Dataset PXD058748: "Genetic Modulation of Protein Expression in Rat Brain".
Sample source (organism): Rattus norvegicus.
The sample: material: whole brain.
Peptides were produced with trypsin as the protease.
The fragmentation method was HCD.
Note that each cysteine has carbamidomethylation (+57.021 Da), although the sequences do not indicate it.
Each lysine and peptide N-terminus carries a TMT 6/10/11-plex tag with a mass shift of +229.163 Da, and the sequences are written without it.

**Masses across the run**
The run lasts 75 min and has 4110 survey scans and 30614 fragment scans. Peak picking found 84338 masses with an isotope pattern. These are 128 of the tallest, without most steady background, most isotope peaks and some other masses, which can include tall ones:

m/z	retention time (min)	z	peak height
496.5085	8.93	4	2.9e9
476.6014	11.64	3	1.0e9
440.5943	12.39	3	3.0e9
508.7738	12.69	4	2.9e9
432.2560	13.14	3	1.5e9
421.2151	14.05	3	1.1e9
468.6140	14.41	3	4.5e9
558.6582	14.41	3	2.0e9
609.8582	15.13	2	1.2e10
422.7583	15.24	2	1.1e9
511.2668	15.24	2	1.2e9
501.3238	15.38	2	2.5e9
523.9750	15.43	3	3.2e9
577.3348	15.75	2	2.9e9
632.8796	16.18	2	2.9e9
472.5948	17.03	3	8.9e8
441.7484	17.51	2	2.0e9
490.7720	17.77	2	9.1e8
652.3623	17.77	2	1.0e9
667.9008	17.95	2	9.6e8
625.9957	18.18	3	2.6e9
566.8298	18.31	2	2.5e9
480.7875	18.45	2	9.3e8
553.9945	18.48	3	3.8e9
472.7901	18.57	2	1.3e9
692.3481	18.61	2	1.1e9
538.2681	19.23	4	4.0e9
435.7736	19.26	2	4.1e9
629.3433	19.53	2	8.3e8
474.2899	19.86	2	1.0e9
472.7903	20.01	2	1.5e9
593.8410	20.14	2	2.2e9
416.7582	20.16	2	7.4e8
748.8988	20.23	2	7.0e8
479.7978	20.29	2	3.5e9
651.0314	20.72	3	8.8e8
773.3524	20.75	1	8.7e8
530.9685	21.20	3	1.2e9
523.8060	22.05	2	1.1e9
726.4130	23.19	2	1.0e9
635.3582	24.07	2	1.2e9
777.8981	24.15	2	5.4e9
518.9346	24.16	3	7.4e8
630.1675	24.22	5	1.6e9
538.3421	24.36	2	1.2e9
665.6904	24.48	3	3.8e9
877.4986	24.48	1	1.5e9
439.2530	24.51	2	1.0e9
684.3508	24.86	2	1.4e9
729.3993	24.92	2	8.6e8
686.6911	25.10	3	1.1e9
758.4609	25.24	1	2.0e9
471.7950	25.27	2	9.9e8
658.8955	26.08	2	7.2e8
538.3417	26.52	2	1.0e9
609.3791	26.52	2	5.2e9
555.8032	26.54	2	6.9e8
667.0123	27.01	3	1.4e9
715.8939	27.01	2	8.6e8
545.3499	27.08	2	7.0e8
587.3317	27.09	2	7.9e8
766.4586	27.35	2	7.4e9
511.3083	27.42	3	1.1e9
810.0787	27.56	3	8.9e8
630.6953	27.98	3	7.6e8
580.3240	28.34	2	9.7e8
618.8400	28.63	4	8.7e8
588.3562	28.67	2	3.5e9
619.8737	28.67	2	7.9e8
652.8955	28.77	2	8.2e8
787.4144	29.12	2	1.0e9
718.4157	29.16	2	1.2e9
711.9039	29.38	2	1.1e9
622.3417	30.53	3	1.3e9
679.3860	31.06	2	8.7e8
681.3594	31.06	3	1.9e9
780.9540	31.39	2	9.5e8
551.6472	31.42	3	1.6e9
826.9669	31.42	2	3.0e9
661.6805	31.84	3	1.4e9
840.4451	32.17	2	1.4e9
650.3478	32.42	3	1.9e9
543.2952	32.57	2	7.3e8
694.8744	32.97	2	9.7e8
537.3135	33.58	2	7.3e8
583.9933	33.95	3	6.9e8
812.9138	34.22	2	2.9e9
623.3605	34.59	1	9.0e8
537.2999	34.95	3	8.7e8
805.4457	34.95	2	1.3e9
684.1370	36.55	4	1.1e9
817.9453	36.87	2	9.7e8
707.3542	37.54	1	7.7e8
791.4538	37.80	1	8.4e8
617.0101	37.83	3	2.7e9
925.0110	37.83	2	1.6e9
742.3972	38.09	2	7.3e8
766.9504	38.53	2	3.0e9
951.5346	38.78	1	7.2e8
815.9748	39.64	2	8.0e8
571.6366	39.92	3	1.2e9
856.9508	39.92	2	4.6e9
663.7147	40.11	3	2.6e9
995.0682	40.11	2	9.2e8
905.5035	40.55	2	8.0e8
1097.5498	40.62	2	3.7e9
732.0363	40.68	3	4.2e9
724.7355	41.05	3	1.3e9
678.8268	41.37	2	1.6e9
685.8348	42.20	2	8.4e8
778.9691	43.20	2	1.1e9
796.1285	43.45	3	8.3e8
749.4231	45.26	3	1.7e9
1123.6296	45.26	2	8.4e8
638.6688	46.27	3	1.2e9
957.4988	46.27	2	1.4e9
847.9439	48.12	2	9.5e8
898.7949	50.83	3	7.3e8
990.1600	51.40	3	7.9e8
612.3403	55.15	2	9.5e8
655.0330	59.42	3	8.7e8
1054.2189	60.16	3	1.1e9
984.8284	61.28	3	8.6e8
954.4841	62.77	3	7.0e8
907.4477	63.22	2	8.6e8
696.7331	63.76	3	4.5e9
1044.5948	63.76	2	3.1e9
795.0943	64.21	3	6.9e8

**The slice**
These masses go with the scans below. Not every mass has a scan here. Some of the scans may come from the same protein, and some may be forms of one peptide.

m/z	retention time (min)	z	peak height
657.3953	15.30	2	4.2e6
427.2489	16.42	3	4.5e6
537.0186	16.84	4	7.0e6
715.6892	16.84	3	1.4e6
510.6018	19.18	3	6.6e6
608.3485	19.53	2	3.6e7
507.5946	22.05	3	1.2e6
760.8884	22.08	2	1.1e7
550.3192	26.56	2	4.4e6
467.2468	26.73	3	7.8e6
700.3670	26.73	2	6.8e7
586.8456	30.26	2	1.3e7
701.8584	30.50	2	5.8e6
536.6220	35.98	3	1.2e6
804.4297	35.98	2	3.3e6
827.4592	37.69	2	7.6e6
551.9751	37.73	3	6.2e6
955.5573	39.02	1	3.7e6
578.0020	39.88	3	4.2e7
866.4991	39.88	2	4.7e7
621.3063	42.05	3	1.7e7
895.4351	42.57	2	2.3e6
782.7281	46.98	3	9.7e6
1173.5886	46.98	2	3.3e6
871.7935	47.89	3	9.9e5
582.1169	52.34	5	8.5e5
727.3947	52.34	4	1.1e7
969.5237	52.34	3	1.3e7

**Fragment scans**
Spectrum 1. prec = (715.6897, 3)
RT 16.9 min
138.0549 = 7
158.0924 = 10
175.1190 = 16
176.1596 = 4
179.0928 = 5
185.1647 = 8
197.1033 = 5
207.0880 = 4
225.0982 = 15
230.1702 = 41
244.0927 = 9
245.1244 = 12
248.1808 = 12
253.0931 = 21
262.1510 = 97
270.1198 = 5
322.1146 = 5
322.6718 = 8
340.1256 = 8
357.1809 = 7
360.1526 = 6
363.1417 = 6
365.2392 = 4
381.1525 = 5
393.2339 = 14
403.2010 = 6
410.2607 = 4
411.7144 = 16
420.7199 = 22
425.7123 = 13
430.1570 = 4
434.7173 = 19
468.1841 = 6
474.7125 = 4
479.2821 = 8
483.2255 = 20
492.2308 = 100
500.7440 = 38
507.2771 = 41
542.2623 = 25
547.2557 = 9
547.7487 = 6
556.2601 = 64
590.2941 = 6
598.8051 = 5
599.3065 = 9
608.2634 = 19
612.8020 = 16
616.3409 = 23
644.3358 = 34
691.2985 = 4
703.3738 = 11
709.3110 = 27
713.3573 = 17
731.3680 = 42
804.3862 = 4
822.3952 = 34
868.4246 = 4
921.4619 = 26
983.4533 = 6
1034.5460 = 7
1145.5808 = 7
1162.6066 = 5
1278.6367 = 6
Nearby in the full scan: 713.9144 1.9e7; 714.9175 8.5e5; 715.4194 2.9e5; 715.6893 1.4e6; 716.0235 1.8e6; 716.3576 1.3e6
Peak assignments: 175.1190 -> y1, 262.1510 -> y2, 608.2634 -> y6, 709.3110 -> y7, 822.3952 -> y8, 921.4619 -> y9, 1034.5460 -> y10, 1162.6066 -> y11, 393.2339 -> b1, 507.2771 -> b2, 644.3358 -> b3, 322.6718 -> b3(2+), 731.3680 -> b4, 868.4246 -> b5, 434.7173 -> b5(2+), 983.4533 -> b6, 492.2308 -> b6(2+), 556.2601 -> b7(2+), 612.8020 -> b8(2+), 158.0924 -> y1-NH3, 245.1244 -> y2-NH3, 360.1526 -> y3-NH3, 691.2985 -> y7-H2O, 804.3862 -> y8-H2O, 1145.5808 -> y11-NH3, 713.3573 -> b4-H2O, 357.1809 -> b4-H2O(2+), 425.7123 -> b5-H2O(2+), 483.2255 -> b6-H2O(2+), 547.2557 -> b7-H2O(2+), 547.7487 -> b7-NH3(2+), 365.2392 -> a1, 479.2821 -> a2, 616.3409 -> a3, 703.3738 -> a4, 197.1033 -> internal HS-CO, 207.0880 -> internal HS-H2O, 225.0982 -> internal HS, 244.0927 -> internal DQ, 253.0931 -> internal HD, 322.1146 -> internal SHD-H2O, 340.1256 -> internal SHD, 381.1525 -> internal HDQ, 468.1841 -> internal SHDQ, 230.1702 -> tag ion
Top hit: YNHSHDQLVLTGSSDSR (prob. 99%)
Protein: EARP and GARP complex-interacting protein 1 (Eipr1, Q5PPK9)

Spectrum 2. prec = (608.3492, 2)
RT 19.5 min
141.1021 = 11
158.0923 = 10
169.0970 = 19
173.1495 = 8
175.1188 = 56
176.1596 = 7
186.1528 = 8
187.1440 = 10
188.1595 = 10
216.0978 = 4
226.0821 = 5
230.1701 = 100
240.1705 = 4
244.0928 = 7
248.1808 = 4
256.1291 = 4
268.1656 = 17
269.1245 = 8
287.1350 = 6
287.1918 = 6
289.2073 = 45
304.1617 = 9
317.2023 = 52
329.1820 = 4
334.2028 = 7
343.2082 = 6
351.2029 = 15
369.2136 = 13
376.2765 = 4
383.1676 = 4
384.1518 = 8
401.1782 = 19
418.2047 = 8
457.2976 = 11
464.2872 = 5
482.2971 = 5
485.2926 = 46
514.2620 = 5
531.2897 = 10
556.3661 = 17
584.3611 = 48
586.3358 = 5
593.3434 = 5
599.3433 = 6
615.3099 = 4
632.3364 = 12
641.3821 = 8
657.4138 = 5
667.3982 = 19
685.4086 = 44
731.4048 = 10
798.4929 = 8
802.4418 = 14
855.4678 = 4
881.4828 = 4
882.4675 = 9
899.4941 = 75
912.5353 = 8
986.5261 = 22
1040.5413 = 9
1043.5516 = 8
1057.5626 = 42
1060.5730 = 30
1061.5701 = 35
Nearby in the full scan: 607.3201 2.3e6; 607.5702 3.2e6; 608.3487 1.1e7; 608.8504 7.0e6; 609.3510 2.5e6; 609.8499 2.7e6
Peak assignments: 175.1188 -> y1, 304.1617 -> y2, 418.2047 -> y3, 531.2897 -> y4, 632.3364 -> y5, 731.4048 -> y6, 802.4418 -> y7, 899.4941 -> y8, 317.2023 -> b1, 485.2926 -> b3, 584.3611 -> b4, 685.4086 -> b5, 798.4929 -> b6, 912.5353 -> b7, 158.0923 -> y1-NH3, 287.1350 -> y2-NH3, 401.1782 -> y3-NH3, 514.2620 -> y4-NH3, 615.3099 -> y5-NH3, 881.4828 -> y8-H2O, 882.4675 -> y8-NH3, 667.3982 -> b5-H2O, 289.2073 -> a1, 457.2976 -> a3, 556.3661 -> a4, 657.4138 -> a5, 599.3433 -> p-H2O(2+), 141.1021 -> internal PA-CO, 169.0970 -> internal PA, 216.0978 -> internal NE-CO, 226.0821 -> internal NE-H2O, 244.0928 -> internal NE, 268.1656 -> internal PAV, 329.1820 -> internal TLN, 369.2136 -> internal PAVT, 482.2971 -> internal PAVTL, 230.1701 -> tag ion
Top hit: SPAVTLNER (prob. 99%)
Protein: Mitochondrial fission regulator (Q7TP73)

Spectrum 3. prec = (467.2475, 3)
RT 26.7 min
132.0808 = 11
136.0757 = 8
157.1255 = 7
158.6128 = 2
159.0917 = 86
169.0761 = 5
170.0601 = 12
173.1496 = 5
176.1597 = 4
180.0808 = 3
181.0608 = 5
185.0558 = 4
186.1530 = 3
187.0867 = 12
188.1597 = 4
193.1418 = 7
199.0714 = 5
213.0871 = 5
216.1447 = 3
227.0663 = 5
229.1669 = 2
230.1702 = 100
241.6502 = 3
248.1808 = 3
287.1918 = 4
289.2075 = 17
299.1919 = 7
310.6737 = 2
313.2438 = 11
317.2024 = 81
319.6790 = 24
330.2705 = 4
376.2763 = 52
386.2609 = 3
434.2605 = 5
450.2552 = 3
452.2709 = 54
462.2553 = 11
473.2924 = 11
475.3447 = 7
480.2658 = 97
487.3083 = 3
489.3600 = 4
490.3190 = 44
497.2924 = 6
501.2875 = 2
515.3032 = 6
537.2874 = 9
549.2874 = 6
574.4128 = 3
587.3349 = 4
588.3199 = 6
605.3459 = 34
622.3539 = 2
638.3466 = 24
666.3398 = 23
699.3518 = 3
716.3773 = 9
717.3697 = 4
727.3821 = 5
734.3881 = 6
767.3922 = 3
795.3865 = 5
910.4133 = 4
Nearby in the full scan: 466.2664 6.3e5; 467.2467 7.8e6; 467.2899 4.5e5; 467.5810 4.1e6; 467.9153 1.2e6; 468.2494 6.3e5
Peak assignments: 376.2763 -> y1, 490.3190 -> y2, 605.3459 -> y3, 734.3881 -> y4, 317.2024 -> b1, 480.2658 -> b2, 666.3398 -> b3, 795.3865 -> b4, 910.4133 -> b5, 473.2924 -> y2-NH3, 587.3349 -> y3-H2O, 588.3199 -> y3-NH3, 716.3773 -> y4-H2O, 462.2553 -> b2-H2O, 289.2075 -> a1, 452.2709 -> a2, 638.3466 -> a3, 767.3922 -> a4, 136.0757 -> Y immonium, 159.0917 -> W immonium, 230.1702 -> tag ion
Top hit: SYWEDNK (prob. 99%)
Protein: Carboxypeptidase E (Cpe, P15087)

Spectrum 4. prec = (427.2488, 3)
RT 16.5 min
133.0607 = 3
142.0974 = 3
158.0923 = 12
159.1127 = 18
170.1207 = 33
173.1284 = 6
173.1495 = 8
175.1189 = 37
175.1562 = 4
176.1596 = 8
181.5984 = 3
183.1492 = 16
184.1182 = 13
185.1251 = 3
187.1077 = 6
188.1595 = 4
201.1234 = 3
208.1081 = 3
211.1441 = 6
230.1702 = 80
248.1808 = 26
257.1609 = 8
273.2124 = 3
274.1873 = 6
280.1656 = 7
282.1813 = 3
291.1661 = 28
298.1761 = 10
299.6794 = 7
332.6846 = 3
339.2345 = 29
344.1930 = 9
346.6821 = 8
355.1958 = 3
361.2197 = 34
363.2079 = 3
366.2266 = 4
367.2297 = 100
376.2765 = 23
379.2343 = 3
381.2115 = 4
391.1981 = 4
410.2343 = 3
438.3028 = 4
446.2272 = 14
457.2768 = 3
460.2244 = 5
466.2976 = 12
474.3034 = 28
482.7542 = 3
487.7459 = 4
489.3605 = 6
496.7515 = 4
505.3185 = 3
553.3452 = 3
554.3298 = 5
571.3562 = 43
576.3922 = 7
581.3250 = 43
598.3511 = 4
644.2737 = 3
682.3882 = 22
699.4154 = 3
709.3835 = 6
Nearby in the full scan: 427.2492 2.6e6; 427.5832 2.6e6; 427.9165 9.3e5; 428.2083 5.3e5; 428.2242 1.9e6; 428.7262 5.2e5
Peak assignments: 175.1189 -> y1, 274.1873 -> y2, 361.2197 -> y3, 474.3034 -> y4, 571.3562 -> y5, 699.4154 -> y6, 367.2297 -> b1, 184.1182 -> b1(2+), 466.2976 -> b2, 581.3250 -> b3, 291.1661 -> b3(2+), 709.3835 -> b4, 355.1958 -> b4(2+), 158.0923 -> y1-NH3, 257.1609 -> y2-NH3, 344.1930 -> y3-NH3, 457.2768 -> y4-NH3, 553.3452 -> y5-H2O, 554.3298 -> y5-NH3, 682.3882 -> y6-NH3, 346.6821 -> b4-NH3(2+), 339.2345 -> a1, 438.3028 -> a2, 159.1127 -> internal SV-CO, 173.1284 -> internal LS-CO, 183.1492 -> internal PL-CO, 187.1077 -> internal SV, 201.1234 -> internal LS, 211.1441 -> internal PL, 280.1656 -> internal PLS-H2O, 298.1761 -> internal PLS, 230.1702 -> tag ion
Top hit: HVDQPLSVR (prob. 99%)
Protein: Platelet-derived growth factor receptor beta (Pdgfrb, Q05030)

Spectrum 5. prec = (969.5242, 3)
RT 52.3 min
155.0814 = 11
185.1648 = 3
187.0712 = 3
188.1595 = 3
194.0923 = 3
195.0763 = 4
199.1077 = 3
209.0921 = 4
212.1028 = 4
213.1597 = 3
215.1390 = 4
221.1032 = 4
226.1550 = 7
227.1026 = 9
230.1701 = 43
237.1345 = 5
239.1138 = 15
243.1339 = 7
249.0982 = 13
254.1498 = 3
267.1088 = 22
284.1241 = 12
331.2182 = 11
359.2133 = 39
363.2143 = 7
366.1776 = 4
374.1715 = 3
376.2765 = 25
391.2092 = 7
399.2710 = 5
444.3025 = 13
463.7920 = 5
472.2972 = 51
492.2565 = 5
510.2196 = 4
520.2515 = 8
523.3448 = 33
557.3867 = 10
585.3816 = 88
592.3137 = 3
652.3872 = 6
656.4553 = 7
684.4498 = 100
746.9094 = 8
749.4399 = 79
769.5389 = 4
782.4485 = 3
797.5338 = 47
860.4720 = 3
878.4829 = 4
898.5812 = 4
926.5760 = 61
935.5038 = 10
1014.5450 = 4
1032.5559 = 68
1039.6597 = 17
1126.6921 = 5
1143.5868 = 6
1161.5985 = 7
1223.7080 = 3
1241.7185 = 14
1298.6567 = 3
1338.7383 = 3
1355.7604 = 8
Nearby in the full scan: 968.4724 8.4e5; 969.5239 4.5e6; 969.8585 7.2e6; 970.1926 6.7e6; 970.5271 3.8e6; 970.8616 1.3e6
Peak assignments: 376.2765 -> y1, 523.3448 -> y2, 652.3872 -> y3, 749.4399 -> y4, 878.4829 -> y5, 935.5038 -> y6, 1032.5559 -> y7, 1161.5985 -> y8, 1298.6567 -> y9, 359.2133 -> b1, 472.2972 -> b2, 585.3816 -> b3, 684.4498 -> b4, 797.5338 -> b5, 926.5760 -> b6, 1039.6597 -> b7, 1126.6921 -> b8, 1241.7185 -> b9, 1355.7604 -> b10, 860.4720 -> y5-H2O, 1014.5450 -> y7-H2O, 1143.5868 -> y8-H2O, 1223.7080 -> b9-H2O, 1338.7383 -> b10-NH3, 331.2182 -> a1, 444.3025 -> a2, 557.3867 -> a3, 656.4553 -> a4, 769.5389 -> a5, 898.5812 -> a6, 155.0814 -> internal PG, 185.1648 -> internal LV-CO, 187.0712 -> internal GE, 199.1077 -> internal EP-CO, 209.0921 -> internal EP-H2O, 212.1028 -> internal NP, 213.1597 -> internal LV, 215.1390 -> internal IE-CO, 227.1026 -> internal EP, 237.1345 -> internal VH, 239.1138 -> internal HE-CO, 243.1339 -> internal IE, 249.0982 -> internal HE-H2O, 254.1498 -> internal PGV, 267.1088 -> internal HE, 284.1241 -> internal EPG, 366.1776 -> internal VHE, 374.1715 -> internal PEF, 391.2092 -> internal PGVH, 510.2196 -> internal PGEPE, 520.2515 -> internal PGVHE, 230.1701 -> tag ion
Top hit: ELLVIELSDNPGVHEPGEPEFK (prob. 99%)
Protein: Carboxypeptidase E (Cpe, P15087)

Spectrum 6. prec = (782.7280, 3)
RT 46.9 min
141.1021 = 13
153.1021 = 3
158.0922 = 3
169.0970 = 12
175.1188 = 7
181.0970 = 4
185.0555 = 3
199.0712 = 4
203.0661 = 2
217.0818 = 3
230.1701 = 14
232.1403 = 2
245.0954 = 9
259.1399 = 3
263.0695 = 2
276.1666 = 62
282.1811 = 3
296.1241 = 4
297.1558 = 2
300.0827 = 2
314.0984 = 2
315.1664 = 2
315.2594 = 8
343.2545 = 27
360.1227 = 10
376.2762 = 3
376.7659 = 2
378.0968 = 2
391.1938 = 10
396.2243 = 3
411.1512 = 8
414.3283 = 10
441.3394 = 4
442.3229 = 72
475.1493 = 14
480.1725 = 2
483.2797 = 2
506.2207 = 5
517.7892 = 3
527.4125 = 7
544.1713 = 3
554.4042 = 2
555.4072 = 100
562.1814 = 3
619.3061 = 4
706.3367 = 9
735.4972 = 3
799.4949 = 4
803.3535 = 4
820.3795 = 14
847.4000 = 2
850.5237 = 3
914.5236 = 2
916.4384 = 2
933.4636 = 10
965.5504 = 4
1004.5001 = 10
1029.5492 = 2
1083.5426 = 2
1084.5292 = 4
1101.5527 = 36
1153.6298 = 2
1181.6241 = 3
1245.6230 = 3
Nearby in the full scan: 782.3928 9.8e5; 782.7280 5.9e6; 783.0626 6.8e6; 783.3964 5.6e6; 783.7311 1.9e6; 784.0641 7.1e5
Peak assignments: 175.1188 -> y1, 276.1666 -> y2, 391.1938 -> y3, 506.2207 -> y4, 619.3061 -> y5, 706.3367 -> y6, 820.3795 -> y7, 933.4636 -> y8, 1004.5001 -> y9, 1101.5527 -> y10, 343.2545 -> b1, 442.3229 -> b2, 555.4072 -> b3, 799.4949 -> b5, 914.5236 -> b6, 1029.5492 -> b7, 1245.6230 -> b9, 158.0922 -> y1-NH3, 259.1399 -> y2-NH3, 803.3535 -> y7-NH3, 916.4384 -> y8-NH3, 1083.5426 -> y10-H2O, 1084.5292 -> y10-NH3, 735.4972 -> b5-CH4SO, 850.5237 -> b6-CH4SO, 965.5504 -> b7-CH4SO, 1181.6241 -> b9-CH4SO, 315.2594 -> a1, 414.3283 -> a2, 527.4125 -> a3, 141.1021 -> internal PA-CO, 169.0970 -> internal PA, 185.0555 -> internal DS-H2O, 199.0712 -> internal SE-H2O, 203.0661 -> internal DS, 217.0818 -> internal SE, 245.0954 -> internal PM(+15.99), 263.0695 -> internal M(+15.99)D, 282.1811 -> internal PAL, 297.1558 -> internal LNS-H2O, 315.1664 -> internal LNS, 360.1227 -> internal PM(+15.99)D, 378.0968 -> internal M(+15.99)DD, 396.2243 -> internal PALN, 475.1493 -> internal PM(+15.99)DD, 562.1814 -> internal PM(+15.99)DDS, 230.1701 -> tag ion
Top hit: LVLPM(+15.99)DDSEPALNSLDDTR (prob. 99%)
Protein: Sodium/hydrogen exchanger 6 (Slc9a6, D3ZJ86)

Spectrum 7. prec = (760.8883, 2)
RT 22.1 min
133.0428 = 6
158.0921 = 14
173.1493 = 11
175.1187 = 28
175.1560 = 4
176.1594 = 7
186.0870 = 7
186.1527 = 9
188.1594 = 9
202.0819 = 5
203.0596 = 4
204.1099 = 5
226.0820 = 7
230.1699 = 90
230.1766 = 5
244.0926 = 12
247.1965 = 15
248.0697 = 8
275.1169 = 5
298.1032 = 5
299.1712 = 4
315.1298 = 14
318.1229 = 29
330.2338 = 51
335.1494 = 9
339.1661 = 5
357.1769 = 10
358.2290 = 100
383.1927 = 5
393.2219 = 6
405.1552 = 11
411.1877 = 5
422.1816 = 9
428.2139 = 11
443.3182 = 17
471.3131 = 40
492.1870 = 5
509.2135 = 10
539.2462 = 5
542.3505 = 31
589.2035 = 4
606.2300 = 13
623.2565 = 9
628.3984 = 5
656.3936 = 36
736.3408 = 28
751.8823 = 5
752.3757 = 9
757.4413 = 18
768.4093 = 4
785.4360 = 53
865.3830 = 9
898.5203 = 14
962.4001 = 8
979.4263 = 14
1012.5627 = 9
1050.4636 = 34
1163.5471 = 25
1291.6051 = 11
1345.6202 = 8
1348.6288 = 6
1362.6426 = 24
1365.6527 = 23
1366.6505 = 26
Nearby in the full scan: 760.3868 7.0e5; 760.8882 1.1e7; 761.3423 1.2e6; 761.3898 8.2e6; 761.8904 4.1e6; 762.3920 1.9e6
Peak assignments: 175.1187 -> y1, 335.1494 -> y2, 422.1816 -> y3, 509.2135 -> y4, 623.2565 -> y5, 736.3408 -> y6, 865.3830 -> y7, 979.4263 -> y8, 1050.4636 -> y9, 1163.5471 -> y10, 358.2290 -> b1, 471.3131 -> b2, 542.3505 -> b3, 656.3936 -> b4, 785.4360 -> b5, 898.5203 -> b6, 1012.5627 -> b7, 158.0921 -> y1-NH3, 318.1229 -> y2-NH3, 405.1552 -> y3-NH3, 492.1870 -> y4-NH3, 606.2300 -> y5-NH3, 962.4001 -> y8-NH3, 768.4093 -> b5-NH3, 330.2338 -> a1, 443.3182 -> a2, 628.3984 -> a4, 757.4413 -> a5, 751.8823 -> p-H2O(2+), 752.3757 -> p-NH3(2+), 186.0870 -> internal AN, 202.0819 -> internal NS, 226.0820 -> internal NE-H2O, 244.0926 -> internal NE, 248.0697 -> internal SC, 299.1712 -> internal IAN, 315.1298 -> internal ANE, 339.1661 -> internal NEL-H2O, 357.1769 -> internal NEL, 428.2139 -> internal IANE, 133.0428 -> C(cam) immonium, 230.1699 -> tag ion
Top hit: QIANELNSSCR (prob. 99%)
Protein: WASH complex subunit 5 (Washc5, A0A8I6AFP0)

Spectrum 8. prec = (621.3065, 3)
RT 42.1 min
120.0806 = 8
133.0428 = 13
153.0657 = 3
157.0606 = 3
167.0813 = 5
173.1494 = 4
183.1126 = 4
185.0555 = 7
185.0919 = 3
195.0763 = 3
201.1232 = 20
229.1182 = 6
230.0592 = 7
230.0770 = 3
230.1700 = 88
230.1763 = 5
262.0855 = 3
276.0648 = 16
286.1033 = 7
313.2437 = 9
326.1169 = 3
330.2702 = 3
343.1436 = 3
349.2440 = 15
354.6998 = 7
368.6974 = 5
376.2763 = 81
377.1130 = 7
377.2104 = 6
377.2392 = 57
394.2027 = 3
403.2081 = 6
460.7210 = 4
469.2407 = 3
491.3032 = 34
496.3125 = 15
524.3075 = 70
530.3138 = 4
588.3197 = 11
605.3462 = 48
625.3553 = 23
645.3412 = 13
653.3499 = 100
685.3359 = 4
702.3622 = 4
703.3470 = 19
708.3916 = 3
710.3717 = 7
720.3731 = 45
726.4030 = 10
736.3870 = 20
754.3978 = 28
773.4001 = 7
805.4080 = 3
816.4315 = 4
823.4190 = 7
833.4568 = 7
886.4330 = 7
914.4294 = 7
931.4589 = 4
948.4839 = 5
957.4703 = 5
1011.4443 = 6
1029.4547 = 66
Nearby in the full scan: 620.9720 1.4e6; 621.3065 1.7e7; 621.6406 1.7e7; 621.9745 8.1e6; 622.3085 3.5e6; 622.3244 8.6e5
Peak assignments: 376.2763 -> y1, 491.3032 -> y2, 605.3462 -> y3, 720.3731 -> y4, 833.4568 -> y5, 948.4839 -> y6, 377.2392 -> b1, 524.3075 -> b2, 653.3499 -> b3, 754.3978 -> b4, 914.4294 -> b5, 1029.4547 -> b6, 588.3197 -> y3-NH3, 702.3622 -> y4-H2O, 703.3470 -> y4-NH3, 816.4315 -> y5-NH3, 931.4589 -> y6-NH3, 736.3870 -> b4-H2O, 1011.4443 -> b6-H2O, 349.2440 -> a1, 496.3125 -> a2, 625.3553 -> a3, 726.4030 -> a4, 886.4330 -> a5, 201.1232 -> internal DL-CO, 229.1182 -> internal DL, 230.0770 -> internal DN, 262.0855 -> internal TC, 276.0648 -> internal CD, 377.1130 -> internal TCD, 120.0806 -> F immonium, 133.0428 -> C(cam) immonium, 230.1700 -> tag ion
Top hit: FFETCDLDNDK (prob. 99%)
Protein: SPARC (Sparc, P16975)

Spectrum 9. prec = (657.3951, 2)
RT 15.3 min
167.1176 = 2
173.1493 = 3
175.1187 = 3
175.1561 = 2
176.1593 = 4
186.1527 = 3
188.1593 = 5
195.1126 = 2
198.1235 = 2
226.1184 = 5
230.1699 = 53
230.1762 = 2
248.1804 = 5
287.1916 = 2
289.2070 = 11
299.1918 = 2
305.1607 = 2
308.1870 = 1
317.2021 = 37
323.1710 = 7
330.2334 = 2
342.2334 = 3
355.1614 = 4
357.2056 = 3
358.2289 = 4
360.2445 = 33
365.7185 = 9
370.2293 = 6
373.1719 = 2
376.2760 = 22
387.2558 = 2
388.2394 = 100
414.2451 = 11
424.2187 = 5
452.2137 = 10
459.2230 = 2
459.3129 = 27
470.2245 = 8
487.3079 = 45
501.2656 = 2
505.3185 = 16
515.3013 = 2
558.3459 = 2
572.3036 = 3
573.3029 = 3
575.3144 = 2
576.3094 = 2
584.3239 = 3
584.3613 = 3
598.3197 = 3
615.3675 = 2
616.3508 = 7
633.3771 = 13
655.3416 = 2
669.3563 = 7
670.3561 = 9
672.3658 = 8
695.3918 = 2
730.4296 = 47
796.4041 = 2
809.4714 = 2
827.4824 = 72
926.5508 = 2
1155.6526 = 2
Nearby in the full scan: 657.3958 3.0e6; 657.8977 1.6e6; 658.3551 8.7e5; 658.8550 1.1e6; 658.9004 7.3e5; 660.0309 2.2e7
Peak assignments: 376.2760 -> y1, 505.3185 -> y2, 633.3771 -> y3, 730.4296 -> y4, 365.7185 -> y4(2+), 827.4824 -> y5, 414.2451 -> y5(2+), 926.5508 -> y6, 317.2021 -> b1, 388.2394 -> b2, 487.3079 -> b3, 584.3613 -> b4, 809.4714 -> b6, 615.3675 -> y3-H2O, 616.3508 -> y3-NH3, 357.2056 -> y4-NH3(2+), 370.2293 -> b2-H2O, 289.2070 -> a1, 360.2445 -> a2, 459.3129 -> a3, 167.1176 -> internal PP-CO, 195.1126 -> internal PP, 198.1235 -> internal PQ-CO, 226.1184 -> internal PQ, 323.1710 -> internal PPQ, 355.1614 -> internal PQE, 452.2137 -> internal PPQE, 230.1699 -> tag ion
Top hit: SAVPPQEK (prob. 99%)
Protein: Calpastatin (Cast, P27321)

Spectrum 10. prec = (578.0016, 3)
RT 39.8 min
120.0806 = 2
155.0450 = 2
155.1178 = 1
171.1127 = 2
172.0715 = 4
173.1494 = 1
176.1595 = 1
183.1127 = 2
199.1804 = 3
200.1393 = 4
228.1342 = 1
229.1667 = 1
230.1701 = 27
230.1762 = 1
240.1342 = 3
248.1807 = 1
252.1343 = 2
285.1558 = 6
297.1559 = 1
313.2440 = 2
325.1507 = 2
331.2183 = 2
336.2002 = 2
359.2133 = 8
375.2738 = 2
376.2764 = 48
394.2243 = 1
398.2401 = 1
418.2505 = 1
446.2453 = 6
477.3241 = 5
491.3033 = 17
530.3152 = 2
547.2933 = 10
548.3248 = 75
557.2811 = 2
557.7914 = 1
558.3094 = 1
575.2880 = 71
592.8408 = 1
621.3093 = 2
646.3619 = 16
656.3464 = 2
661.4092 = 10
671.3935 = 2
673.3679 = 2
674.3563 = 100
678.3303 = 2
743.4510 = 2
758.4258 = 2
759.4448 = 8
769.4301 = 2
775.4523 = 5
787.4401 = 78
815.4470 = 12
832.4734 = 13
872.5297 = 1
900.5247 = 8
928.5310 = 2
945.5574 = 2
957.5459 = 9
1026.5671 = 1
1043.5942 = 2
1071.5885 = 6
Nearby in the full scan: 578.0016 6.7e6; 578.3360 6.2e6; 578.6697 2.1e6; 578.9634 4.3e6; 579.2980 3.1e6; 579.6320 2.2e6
Peak assignments: 376.2764 -> y1, 491.3033 -> y2, 548.3248 -> y3, 661.4092 -> y4, 775.4523 -> y5, 832.4734 -> y6, 945.5574 -> y7, 359.2133 -> b1, 446.2453 -> b2, 575.2880 -> b3, 674.3563 -> b4, 787.4401 -> b5, 900.5247 -> b6, 957.5459 -> b7, 1071.5885 -> b8, 530.3152 -> y3-H2O, 758.4258 -> y5-NH3, 815.4470 -> y6-NH3, 928.5310 -> y7-NH3, 557.2811 -> b3-H2O, 656.3464 -> b4-H2O, 769.4301 -> b5-H2O, 331.2183 -> a1, 418.2505 -> a2, 547.2933 -> a3, 646.3619 -> a4, 759.4448 -> a5, 872.5297 -> a6, 1043.5942 -> a8, 171.1127 -> internal IG, 172.0715 -> internal GN, 200.1393 -> internal NL-CO, 228.1342 -> internal NL, 285.1558 -> internal IGN, 398.2401 -> internal LIGN, 230.1701 -> tag ion
Top hit: ESEVLIGNLGDK (prob. 99%)
Protein: Exocyst complex component 4 (Exoc4, Q62824)

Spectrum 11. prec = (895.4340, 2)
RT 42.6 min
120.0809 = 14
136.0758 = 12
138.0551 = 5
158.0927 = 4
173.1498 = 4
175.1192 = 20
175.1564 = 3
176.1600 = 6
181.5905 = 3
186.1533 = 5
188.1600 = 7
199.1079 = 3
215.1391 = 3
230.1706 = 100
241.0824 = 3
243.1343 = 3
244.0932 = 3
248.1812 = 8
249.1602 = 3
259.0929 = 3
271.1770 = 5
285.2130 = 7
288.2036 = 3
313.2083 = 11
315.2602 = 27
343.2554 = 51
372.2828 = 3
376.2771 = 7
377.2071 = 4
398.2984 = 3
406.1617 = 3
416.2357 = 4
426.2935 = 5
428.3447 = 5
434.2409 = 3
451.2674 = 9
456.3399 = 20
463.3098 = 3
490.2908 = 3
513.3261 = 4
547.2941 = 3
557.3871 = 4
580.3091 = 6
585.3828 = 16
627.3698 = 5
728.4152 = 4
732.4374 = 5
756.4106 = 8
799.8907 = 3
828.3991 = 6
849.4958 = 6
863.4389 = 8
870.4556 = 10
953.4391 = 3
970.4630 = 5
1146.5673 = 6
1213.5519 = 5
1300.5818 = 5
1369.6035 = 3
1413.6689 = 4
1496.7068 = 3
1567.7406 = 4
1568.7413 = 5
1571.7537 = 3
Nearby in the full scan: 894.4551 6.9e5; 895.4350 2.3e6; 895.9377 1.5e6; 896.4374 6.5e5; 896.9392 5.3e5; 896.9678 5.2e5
Peak assignments: 175.1192 -> y1, 288.2036 -> y2, 451.2674 -> y3, 580.3091 -> y4, 970.4630 -> y7, 1213.5519 -> y9, 1300.5818 -> y10, 1413.6689 -> y11, 377.2071 -> b1, 490.2908 -> b2, 158.0927 -> y1-NH3, 271.1770 -> y2-NH3, 434.2409 -> y3-NH3, 953.4391 -> y7-NH3, 426.2935 -> b2-CH4SO, 513.3261 -> b3-CH4SO, 627.3698 -> b4-CH4SO, 756.4106 -> b5-CH4SO, 870.4556 -> b6-CH4SO, 1146.5673 -> b8-CH4SO, 863.4389 -> p-CH4SO(2+), 406.1617 -> internal FEE, 120.0809 -> F immonium, 136.0758 -> Y immonium, 230.1706 -> tag ion
Top hit: M(+15.99)LSNENFEEYLR (prob. 99%)
Protein: Retinol-binding protein 1 (Rbp1, P02696)

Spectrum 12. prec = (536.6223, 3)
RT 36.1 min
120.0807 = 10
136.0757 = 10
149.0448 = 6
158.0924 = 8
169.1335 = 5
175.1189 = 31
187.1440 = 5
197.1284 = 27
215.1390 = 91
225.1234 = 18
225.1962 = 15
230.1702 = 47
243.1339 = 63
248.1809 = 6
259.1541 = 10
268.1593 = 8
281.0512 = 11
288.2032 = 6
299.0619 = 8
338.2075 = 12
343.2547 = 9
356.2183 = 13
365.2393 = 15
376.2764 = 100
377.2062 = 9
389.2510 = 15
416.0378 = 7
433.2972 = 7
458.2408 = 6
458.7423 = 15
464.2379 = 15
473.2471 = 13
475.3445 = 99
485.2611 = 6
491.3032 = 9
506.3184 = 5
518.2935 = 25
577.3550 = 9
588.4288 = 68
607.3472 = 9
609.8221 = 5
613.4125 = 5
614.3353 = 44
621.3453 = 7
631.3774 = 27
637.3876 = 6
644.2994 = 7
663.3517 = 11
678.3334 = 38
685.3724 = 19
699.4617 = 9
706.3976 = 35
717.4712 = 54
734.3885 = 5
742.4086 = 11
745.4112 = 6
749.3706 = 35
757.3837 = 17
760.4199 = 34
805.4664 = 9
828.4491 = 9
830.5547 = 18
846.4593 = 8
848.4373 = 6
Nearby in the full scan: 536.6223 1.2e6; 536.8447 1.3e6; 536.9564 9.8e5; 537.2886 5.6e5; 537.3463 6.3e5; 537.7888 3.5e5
Peak assignments: 175.1189 -> y1, 288.2032 -> y2, 389.2510 -> y3, 518.2935 -> y4, 631.3774 -> y5, 760.4199 -> y6, 377.2062 -> b1, 464.2379 -> b2, 678.3334 -> b4, 749.3706 -> b5, 848.4373 -> b6, 158.0924 -> y1-NH3, 742.4086 -> y6-H2O, 614.3353 -> b4-CH4SO, 685.3724 -> b5-CH4SO, 230.1702 -> tag ion
Top hit: M(+15.99)SVDAVEIETLR (prob. 99%)
Protein: General transcription factor II-I (Gtf2i, Q5U2Y1)

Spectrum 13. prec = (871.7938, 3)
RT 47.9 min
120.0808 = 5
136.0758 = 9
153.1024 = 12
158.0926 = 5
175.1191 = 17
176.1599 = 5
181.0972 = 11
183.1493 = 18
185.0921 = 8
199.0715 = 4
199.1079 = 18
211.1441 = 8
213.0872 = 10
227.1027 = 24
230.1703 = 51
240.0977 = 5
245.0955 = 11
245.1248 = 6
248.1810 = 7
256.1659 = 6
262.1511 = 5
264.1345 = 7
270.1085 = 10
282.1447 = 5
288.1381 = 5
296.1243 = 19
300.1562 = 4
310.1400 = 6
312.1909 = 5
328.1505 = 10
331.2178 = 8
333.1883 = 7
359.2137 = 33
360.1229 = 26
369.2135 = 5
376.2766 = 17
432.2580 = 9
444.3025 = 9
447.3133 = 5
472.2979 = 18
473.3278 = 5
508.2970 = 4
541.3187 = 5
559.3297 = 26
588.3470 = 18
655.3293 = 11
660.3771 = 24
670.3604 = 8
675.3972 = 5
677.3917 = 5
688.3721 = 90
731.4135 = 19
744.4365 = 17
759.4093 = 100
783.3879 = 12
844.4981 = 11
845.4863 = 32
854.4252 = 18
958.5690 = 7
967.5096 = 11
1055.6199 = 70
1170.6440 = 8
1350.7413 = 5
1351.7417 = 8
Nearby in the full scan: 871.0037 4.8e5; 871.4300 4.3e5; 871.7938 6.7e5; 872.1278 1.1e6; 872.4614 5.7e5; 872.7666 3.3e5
Peak assignments: 175.1191 -> y1, 262.1511 -> y2, 333.1883 -> y3, 432.2580 -> y4, 588.3470 -> y6, 744.4365 -> y8, 845.4863 -> y9, 958.5690 -> y10, 1055.6199 -> y11, 1170.6440 -> y12, 359.2137 -> b1, 472.2979 -> b2, 559.3297 -> b3, 688.3721 -> b4, 759.4093 -> b5, 158.0926 -> y1-NH3, 245.1248 -> y2-NH3, 1350.7413 -> y14-CH4SO, 541.3187 -> b3-H2O, 670.3604 -> b4-H2O, 331.2178 -> a1, 444.3025 -> a2, 660.3771 -> a4, 731.4135 -> a5, 181.0972 -> internal TP-H2O, 183.1493 -> internal LP-CO, 185.0921 -> internal DP-CO, 199.1079 -> internal TP, 211.1441 -> internal LP, 213.0872 -> internal DP, 227.1027 -> internal PE, 245.0955 -> internal PM(+15.99), 256.1659 -> internal VGV, 310.1400 -> internal PET-H2O, 312.1909 -> internal PIT, 328.1505 -> internal PET, 360.1229 -> internal PM(+15.99)D, 369.2135 -> internal PITG, 230.1703 -> tag ion, 1351.7417 -> y14-CH4SO iso1
Top hit: ELSEALPETPM(+15.99)DPITGVGVVASR (prob. 99%)
Protein: Multivesicular body subunit 12B (Mvb12b, A0ABK0L6V2)

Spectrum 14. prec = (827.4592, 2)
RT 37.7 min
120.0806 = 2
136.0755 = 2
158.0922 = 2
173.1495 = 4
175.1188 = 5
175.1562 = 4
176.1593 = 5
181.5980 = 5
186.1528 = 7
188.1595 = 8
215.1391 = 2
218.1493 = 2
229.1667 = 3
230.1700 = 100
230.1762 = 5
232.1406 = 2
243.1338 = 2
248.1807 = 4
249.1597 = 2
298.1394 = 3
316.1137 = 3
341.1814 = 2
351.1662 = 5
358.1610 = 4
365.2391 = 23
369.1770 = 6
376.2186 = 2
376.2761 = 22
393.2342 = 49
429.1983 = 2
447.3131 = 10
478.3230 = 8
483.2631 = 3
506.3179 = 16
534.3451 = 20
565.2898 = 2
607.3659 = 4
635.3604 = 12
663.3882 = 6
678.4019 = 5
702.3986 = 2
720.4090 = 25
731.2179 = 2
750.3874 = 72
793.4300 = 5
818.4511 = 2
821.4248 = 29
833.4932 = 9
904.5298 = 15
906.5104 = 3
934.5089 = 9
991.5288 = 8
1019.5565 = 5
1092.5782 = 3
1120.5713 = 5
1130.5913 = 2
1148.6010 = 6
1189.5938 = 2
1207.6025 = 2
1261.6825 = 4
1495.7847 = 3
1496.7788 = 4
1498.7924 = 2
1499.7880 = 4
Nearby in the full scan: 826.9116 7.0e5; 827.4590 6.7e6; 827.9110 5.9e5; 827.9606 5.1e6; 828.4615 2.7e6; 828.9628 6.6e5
Peak assignments: 376.2761 -> y1, 447.3131 -> y2, 534.3451 -> y3, 663.3882 -> y4, 720.4090 -> y5, 833.4932 -> y6, 904.5298 -> y7, 1019.5565 -> y8, 1148.6010 -> y9, 1261.6825 -> y10, 393.2342 -> b1, 506.3179 -> b2, 635.3604 -> b3, 750.3874 -> b4, 821.4248 -> b5, 934.5089 -> b6, 991.5288 -> b7, 1120.5713 -> b8, 1207.6025 -> b9, 702.3986 -> y5-H2O, 1130.5913 -> y9-H2O, 1189.5938 -> b9-H2O, 365.2391 -> a1, 478.3230 -> a2, 607.3659 -> a3, 793.4300 -> a5, 906.5104 -> a6, 1092.5782 -> a8, 818.4511 -> p-H2O(2+), 215.1391 -> internal IE-CO, 243.1338 -> internal IE, 316.1137 -> internal EDA, 358.1610 -> internal IED, 429.1983 -> internal IEDA, 136.0755 -> Y immonium, 230.1700 -> tag ion
Top hit: YIEDAIGESAK (prob. 99%)
Protein: Vesicular glutamate transporter 1 (Slc17a7, Q62634)

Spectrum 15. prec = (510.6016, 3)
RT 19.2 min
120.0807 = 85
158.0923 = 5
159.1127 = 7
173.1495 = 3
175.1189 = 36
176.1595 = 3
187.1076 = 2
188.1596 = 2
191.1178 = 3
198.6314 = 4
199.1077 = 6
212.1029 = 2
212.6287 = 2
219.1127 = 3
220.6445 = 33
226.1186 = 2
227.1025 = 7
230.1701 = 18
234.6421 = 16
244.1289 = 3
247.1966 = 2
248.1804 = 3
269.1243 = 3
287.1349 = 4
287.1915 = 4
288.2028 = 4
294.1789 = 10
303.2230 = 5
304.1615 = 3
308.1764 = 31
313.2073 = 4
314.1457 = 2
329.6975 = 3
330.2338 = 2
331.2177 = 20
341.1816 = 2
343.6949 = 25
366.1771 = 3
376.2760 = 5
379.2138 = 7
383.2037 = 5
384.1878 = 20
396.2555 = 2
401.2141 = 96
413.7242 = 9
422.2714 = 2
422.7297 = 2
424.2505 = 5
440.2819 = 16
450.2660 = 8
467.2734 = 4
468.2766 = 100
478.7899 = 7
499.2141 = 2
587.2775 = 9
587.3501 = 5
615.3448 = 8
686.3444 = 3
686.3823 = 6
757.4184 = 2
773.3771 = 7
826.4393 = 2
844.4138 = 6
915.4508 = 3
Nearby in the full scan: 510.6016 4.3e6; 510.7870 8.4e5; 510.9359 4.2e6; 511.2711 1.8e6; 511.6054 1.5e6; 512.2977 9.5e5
Peak assignments: 175.1189 -> y1, 304.1615 -> y2, 401.2141 -> y3, 587.2775 -> y5, 686.3444 -> y6, 773.3771 -> y7, 844.4138 -> y8, 915.4508 -> y9, 331.2177 -> b1, 468.2766 -> b2, 234.6421 -> b2(2+), 615.3448 -> b3, 308.1764 -> b3(2+), 686.3823 -> b4, 343.6949 -> b4(2+), 757.4184 -> b5, 379.2138 -> b5(2+), 422.7297 -> b6(2+), 158.0923 -> y1-NH3, 287.1349 -> y2-NH3, 383.2037 -> y3-H2O, 384.1878 -> y3-NH3, 499.2141 -> y4-NH3, 450.2660 -> b2-H2O, 826.4393 -> b6-H2O, 413.7242 -> b6-H2O(2+), 303.2230 -> a1, 440.2819 -> a2, 587.3501 -> a3, 159.1127 -> internal SV-CO, 187.1076 -> internal SV, 191.1178 -> internal FA-CO, 199.1077 -> internal PE-CO, 219.1127 -> internal FA, 227.1025 -> internal PE, 120.0807 -> F immonium, 230.1701 -> tag ion
Top hit: THFAASVADPER (prob. 99%)
Protein: Acyl-CoA synthetase short-chain family member 3, mitochondrial (Acss3, A0A0G2K047)

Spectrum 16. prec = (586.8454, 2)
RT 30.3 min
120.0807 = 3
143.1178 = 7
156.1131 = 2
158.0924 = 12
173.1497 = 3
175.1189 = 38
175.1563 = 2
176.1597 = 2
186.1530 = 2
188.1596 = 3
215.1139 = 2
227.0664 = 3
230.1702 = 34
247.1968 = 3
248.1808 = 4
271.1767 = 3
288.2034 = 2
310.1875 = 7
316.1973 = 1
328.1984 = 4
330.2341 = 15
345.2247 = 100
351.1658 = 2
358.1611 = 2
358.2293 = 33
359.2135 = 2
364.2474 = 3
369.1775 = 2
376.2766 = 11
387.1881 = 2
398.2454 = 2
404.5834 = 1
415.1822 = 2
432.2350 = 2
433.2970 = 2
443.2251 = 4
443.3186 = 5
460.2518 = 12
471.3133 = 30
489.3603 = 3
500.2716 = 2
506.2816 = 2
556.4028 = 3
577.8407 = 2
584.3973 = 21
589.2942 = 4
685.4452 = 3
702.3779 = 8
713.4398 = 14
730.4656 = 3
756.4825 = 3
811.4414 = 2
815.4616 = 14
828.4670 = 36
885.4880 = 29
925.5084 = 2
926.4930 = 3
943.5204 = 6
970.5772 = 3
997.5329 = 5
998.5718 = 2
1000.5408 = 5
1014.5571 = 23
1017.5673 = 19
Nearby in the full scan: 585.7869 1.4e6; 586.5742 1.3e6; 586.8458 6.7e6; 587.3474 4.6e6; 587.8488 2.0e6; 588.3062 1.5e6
Peak assignments: 175.1189 -> y1, 288.2034 -> y2, 345.2247 -> y3, 460.2518 -> y4, 589.2942 -> y5, 702.3779 -> y6, 815.4616 -> y7, 358.2293 -> b1, 471.3133 -> b2, 584.3973 -> b3, 713.4398 -> b4, 828.4670 -> b5, 885.4880 -> b6, 998.5718 -> b7, 158.0924 -> y1-NH3, 271.1767 -> y2-NH3, 328.1984 -> y3-NH3, 443.2251 -> y4-NH3, 811.4414 -> b5-NH3, 330.2341 -> a1, 443.3186 -> a2, 556.4028 -> a3, 685.4452 -> a4, 970.5772 -> a7, 577.8407 -> p-H2O(2+), 358.1611 -> internal LED, 415.1822 -> internal LEDG, 230.1702 -> tag ion
Top hit: QLLEDGIR (prob. 99%)
Protein: WASH complex subunit 5 (Washc5, A0A8I6AFP0)

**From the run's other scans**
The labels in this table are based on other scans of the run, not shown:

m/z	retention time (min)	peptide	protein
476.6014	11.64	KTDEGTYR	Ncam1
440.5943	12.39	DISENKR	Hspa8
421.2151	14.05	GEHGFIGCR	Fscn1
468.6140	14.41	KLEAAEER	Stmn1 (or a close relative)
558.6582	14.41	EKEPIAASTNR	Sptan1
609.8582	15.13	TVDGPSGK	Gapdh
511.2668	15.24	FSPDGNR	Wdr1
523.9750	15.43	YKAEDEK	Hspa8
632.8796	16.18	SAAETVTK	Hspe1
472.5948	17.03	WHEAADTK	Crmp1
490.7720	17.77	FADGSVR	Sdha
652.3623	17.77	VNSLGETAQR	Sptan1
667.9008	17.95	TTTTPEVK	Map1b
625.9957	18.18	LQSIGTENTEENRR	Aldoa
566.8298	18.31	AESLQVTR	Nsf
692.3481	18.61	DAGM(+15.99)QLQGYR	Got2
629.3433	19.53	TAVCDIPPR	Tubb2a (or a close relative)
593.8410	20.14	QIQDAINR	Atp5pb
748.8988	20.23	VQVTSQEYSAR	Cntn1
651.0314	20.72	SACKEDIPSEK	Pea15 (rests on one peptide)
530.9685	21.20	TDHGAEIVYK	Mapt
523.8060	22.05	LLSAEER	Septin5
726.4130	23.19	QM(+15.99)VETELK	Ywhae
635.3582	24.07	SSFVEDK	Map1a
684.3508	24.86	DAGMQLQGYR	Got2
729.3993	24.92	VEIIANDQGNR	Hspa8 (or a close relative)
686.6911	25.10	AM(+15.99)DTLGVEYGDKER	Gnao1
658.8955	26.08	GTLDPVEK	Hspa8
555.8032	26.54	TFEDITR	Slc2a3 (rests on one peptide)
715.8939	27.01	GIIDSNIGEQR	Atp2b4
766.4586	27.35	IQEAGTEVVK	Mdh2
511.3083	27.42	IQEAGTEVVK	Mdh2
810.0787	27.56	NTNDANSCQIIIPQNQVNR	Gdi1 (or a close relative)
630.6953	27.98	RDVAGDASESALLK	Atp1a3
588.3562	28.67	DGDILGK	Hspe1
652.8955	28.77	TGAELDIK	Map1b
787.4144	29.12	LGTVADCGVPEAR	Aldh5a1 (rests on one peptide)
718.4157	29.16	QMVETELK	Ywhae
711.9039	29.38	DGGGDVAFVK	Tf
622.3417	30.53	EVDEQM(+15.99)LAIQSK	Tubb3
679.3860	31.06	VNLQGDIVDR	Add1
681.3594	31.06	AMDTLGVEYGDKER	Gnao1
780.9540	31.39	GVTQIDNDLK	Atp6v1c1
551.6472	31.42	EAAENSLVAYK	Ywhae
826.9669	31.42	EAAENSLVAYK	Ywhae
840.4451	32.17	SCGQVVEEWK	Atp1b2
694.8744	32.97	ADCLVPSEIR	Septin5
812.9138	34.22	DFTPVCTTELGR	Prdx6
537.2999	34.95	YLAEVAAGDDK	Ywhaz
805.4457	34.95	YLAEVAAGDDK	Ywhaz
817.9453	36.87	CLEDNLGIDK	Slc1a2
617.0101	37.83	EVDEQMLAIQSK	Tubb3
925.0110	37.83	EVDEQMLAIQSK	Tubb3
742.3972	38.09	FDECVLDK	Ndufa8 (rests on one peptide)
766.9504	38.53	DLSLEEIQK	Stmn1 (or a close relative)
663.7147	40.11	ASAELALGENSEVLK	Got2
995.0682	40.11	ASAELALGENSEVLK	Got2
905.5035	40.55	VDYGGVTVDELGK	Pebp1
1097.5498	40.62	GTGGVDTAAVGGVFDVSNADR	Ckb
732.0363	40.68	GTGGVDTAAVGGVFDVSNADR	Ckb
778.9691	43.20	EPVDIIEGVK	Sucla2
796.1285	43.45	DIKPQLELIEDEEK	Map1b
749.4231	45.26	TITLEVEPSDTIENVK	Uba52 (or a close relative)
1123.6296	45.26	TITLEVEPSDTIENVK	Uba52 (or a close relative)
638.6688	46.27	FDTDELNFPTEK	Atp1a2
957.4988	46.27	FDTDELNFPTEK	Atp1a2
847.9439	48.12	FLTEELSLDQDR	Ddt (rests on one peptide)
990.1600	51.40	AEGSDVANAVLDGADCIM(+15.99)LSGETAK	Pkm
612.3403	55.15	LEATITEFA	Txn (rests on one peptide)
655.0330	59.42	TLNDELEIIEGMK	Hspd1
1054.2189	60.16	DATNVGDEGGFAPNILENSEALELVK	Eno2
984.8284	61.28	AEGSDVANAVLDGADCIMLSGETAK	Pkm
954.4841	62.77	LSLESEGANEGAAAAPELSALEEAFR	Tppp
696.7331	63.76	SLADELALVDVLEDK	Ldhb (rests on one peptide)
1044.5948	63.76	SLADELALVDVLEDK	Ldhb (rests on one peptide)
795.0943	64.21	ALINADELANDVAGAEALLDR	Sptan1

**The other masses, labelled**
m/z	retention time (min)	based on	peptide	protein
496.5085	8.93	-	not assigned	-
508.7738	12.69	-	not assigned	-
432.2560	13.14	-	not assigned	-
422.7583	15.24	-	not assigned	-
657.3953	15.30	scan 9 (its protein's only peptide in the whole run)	SAVPPQEK	Cast (rests on one peptide)
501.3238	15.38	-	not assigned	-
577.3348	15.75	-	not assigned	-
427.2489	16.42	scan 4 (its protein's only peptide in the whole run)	HVDQPLSVR	Pdgfrb (rests on one peptide)
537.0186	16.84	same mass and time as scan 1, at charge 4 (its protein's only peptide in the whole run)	YNHSHDQLVLTGSSDSR	Eipr1 (rests on one peptide)
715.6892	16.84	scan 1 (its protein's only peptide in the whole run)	YNHSHDQLVLTGSSDSR	Eipr1 (rests on one peptide)
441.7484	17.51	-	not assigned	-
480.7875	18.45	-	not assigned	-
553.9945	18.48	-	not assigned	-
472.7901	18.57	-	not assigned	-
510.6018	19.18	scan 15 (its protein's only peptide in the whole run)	THFAASVADPER	Acss3 (rests on one peptide)
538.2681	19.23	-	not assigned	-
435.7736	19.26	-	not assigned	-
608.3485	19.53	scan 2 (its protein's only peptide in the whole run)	SPAVTLNER	Mitochondrial fission regulator (Q7TP73) (rests on one peptide)
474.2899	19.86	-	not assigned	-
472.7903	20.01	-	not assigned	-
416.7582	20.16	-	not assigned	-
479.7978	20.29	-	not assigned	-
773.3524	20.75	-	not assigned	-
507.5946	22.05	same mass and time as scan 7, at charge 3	QIANELNSSCR	Washc5
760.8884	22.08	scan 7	QIANELNSSCR	Washc5
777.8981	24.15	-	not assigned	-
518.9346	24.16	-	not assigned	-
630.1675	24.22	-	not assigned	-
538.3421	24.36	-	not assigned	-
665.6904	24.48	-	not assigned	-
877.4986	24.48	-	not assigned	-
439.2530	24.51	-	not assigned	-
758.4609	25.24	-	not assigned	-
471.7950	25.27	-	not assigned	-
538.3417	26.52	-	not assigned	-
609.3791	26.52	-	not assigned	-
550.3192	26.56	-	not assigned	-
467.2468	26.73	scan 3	SYWEDNK	Cpe
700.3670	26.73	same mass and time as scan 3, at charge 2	SYWEDNK	Cpe
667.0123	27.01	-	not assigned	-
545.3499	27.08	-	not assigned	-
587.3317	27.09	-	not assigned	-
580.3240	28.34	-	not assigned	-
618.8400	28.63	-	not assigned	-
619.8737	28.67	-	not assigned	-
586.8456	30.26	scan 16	QLLEDGIR	Washc5
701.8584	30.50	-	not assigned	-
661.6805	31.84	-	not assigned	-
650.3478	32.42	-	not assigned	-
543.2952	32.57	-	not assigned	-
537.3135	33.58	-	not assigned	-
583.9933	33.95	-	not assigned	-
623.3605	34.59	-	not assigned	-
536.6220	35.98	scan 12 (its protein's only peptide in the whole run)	M(+15.99)SVDAVEIETLR	Gtf2i (rests on one peptide)
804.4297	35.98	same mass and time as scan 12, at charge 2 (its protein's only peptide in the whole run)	M(+15.99)SVDAVEIETLR	Gtf2i (rests on one peptide)
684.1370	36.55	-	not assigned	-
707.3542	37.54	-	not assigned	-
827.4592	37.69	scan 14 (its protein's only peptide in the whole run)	YIEDAIGESAK	Slc17a7 (rests on one peptide)
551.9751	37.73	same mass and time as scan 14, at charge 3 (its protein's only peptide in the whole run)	YIEDAIGESAK	Slc17a7 (rests on one peptide)
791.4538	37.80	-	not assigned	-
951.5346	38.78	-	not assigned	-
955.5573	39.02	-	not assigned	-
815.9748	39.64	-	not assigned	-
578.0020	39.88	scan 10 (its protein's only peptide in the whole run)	ESEVLIGNLGDK	Exoc4 (rests on one peptide)
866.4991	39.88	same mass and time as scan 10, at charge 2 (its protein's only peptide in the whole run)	ESEVLIGNLGDK	Exoc4 (rests on one peptide)
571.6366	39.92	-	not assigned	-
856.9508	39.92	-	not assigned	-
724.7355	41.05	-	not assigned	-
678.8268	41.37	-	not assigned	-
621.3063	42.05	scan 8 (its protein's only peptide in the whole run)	FFETCDLDNDK	Sparc (rests on one peptide)
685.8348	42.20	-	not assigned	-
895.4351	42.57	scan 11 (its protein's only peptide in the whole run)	M(+15.99)LSNENFEEYLR	Rbp1 (rests on one peptide)
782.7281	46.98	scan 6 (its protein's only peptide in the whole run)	LVLPM(+15.99)DDSEPALNSLDDTR	Slc9a6 (rests on one peptide)
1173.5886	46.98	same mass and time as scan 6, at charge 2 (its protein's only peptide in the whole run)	LVLPM(+15.99)DDSEPALNSLDDTR	Slc9a6 (rests on one peptide)
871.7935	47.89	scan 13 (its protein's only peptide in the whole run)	ELSEALPETPM(+15.99)DPITGVGVVASR	Mvb12b (rests on one peptide)
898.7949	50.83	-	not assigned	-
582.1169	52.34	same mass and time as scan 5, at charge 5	ELLVIELSDNPGVHEPGEPEFK	Cpe
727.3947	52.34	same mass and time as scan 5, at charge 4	ELLVIELSDNPGVHEPGEPEFK	Cpe
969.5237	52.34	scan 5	ELLVIELSDNPGVHEPGEPEFK	Cpe
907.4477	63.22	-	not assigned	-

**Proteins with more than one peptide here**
- Scans 3 and 5: 2 peptides of Carboxypeptidase E (Cpe, P15087). These scans cover residues 87-108 and 356-362 of its 476 residues.
- Scans 7 and 16: 2 peptides of WASH complex subunit 5 (Washc5, A0A8I6AFP0). These scans cover residues 704-711 and 960-970 of its 1161 residues.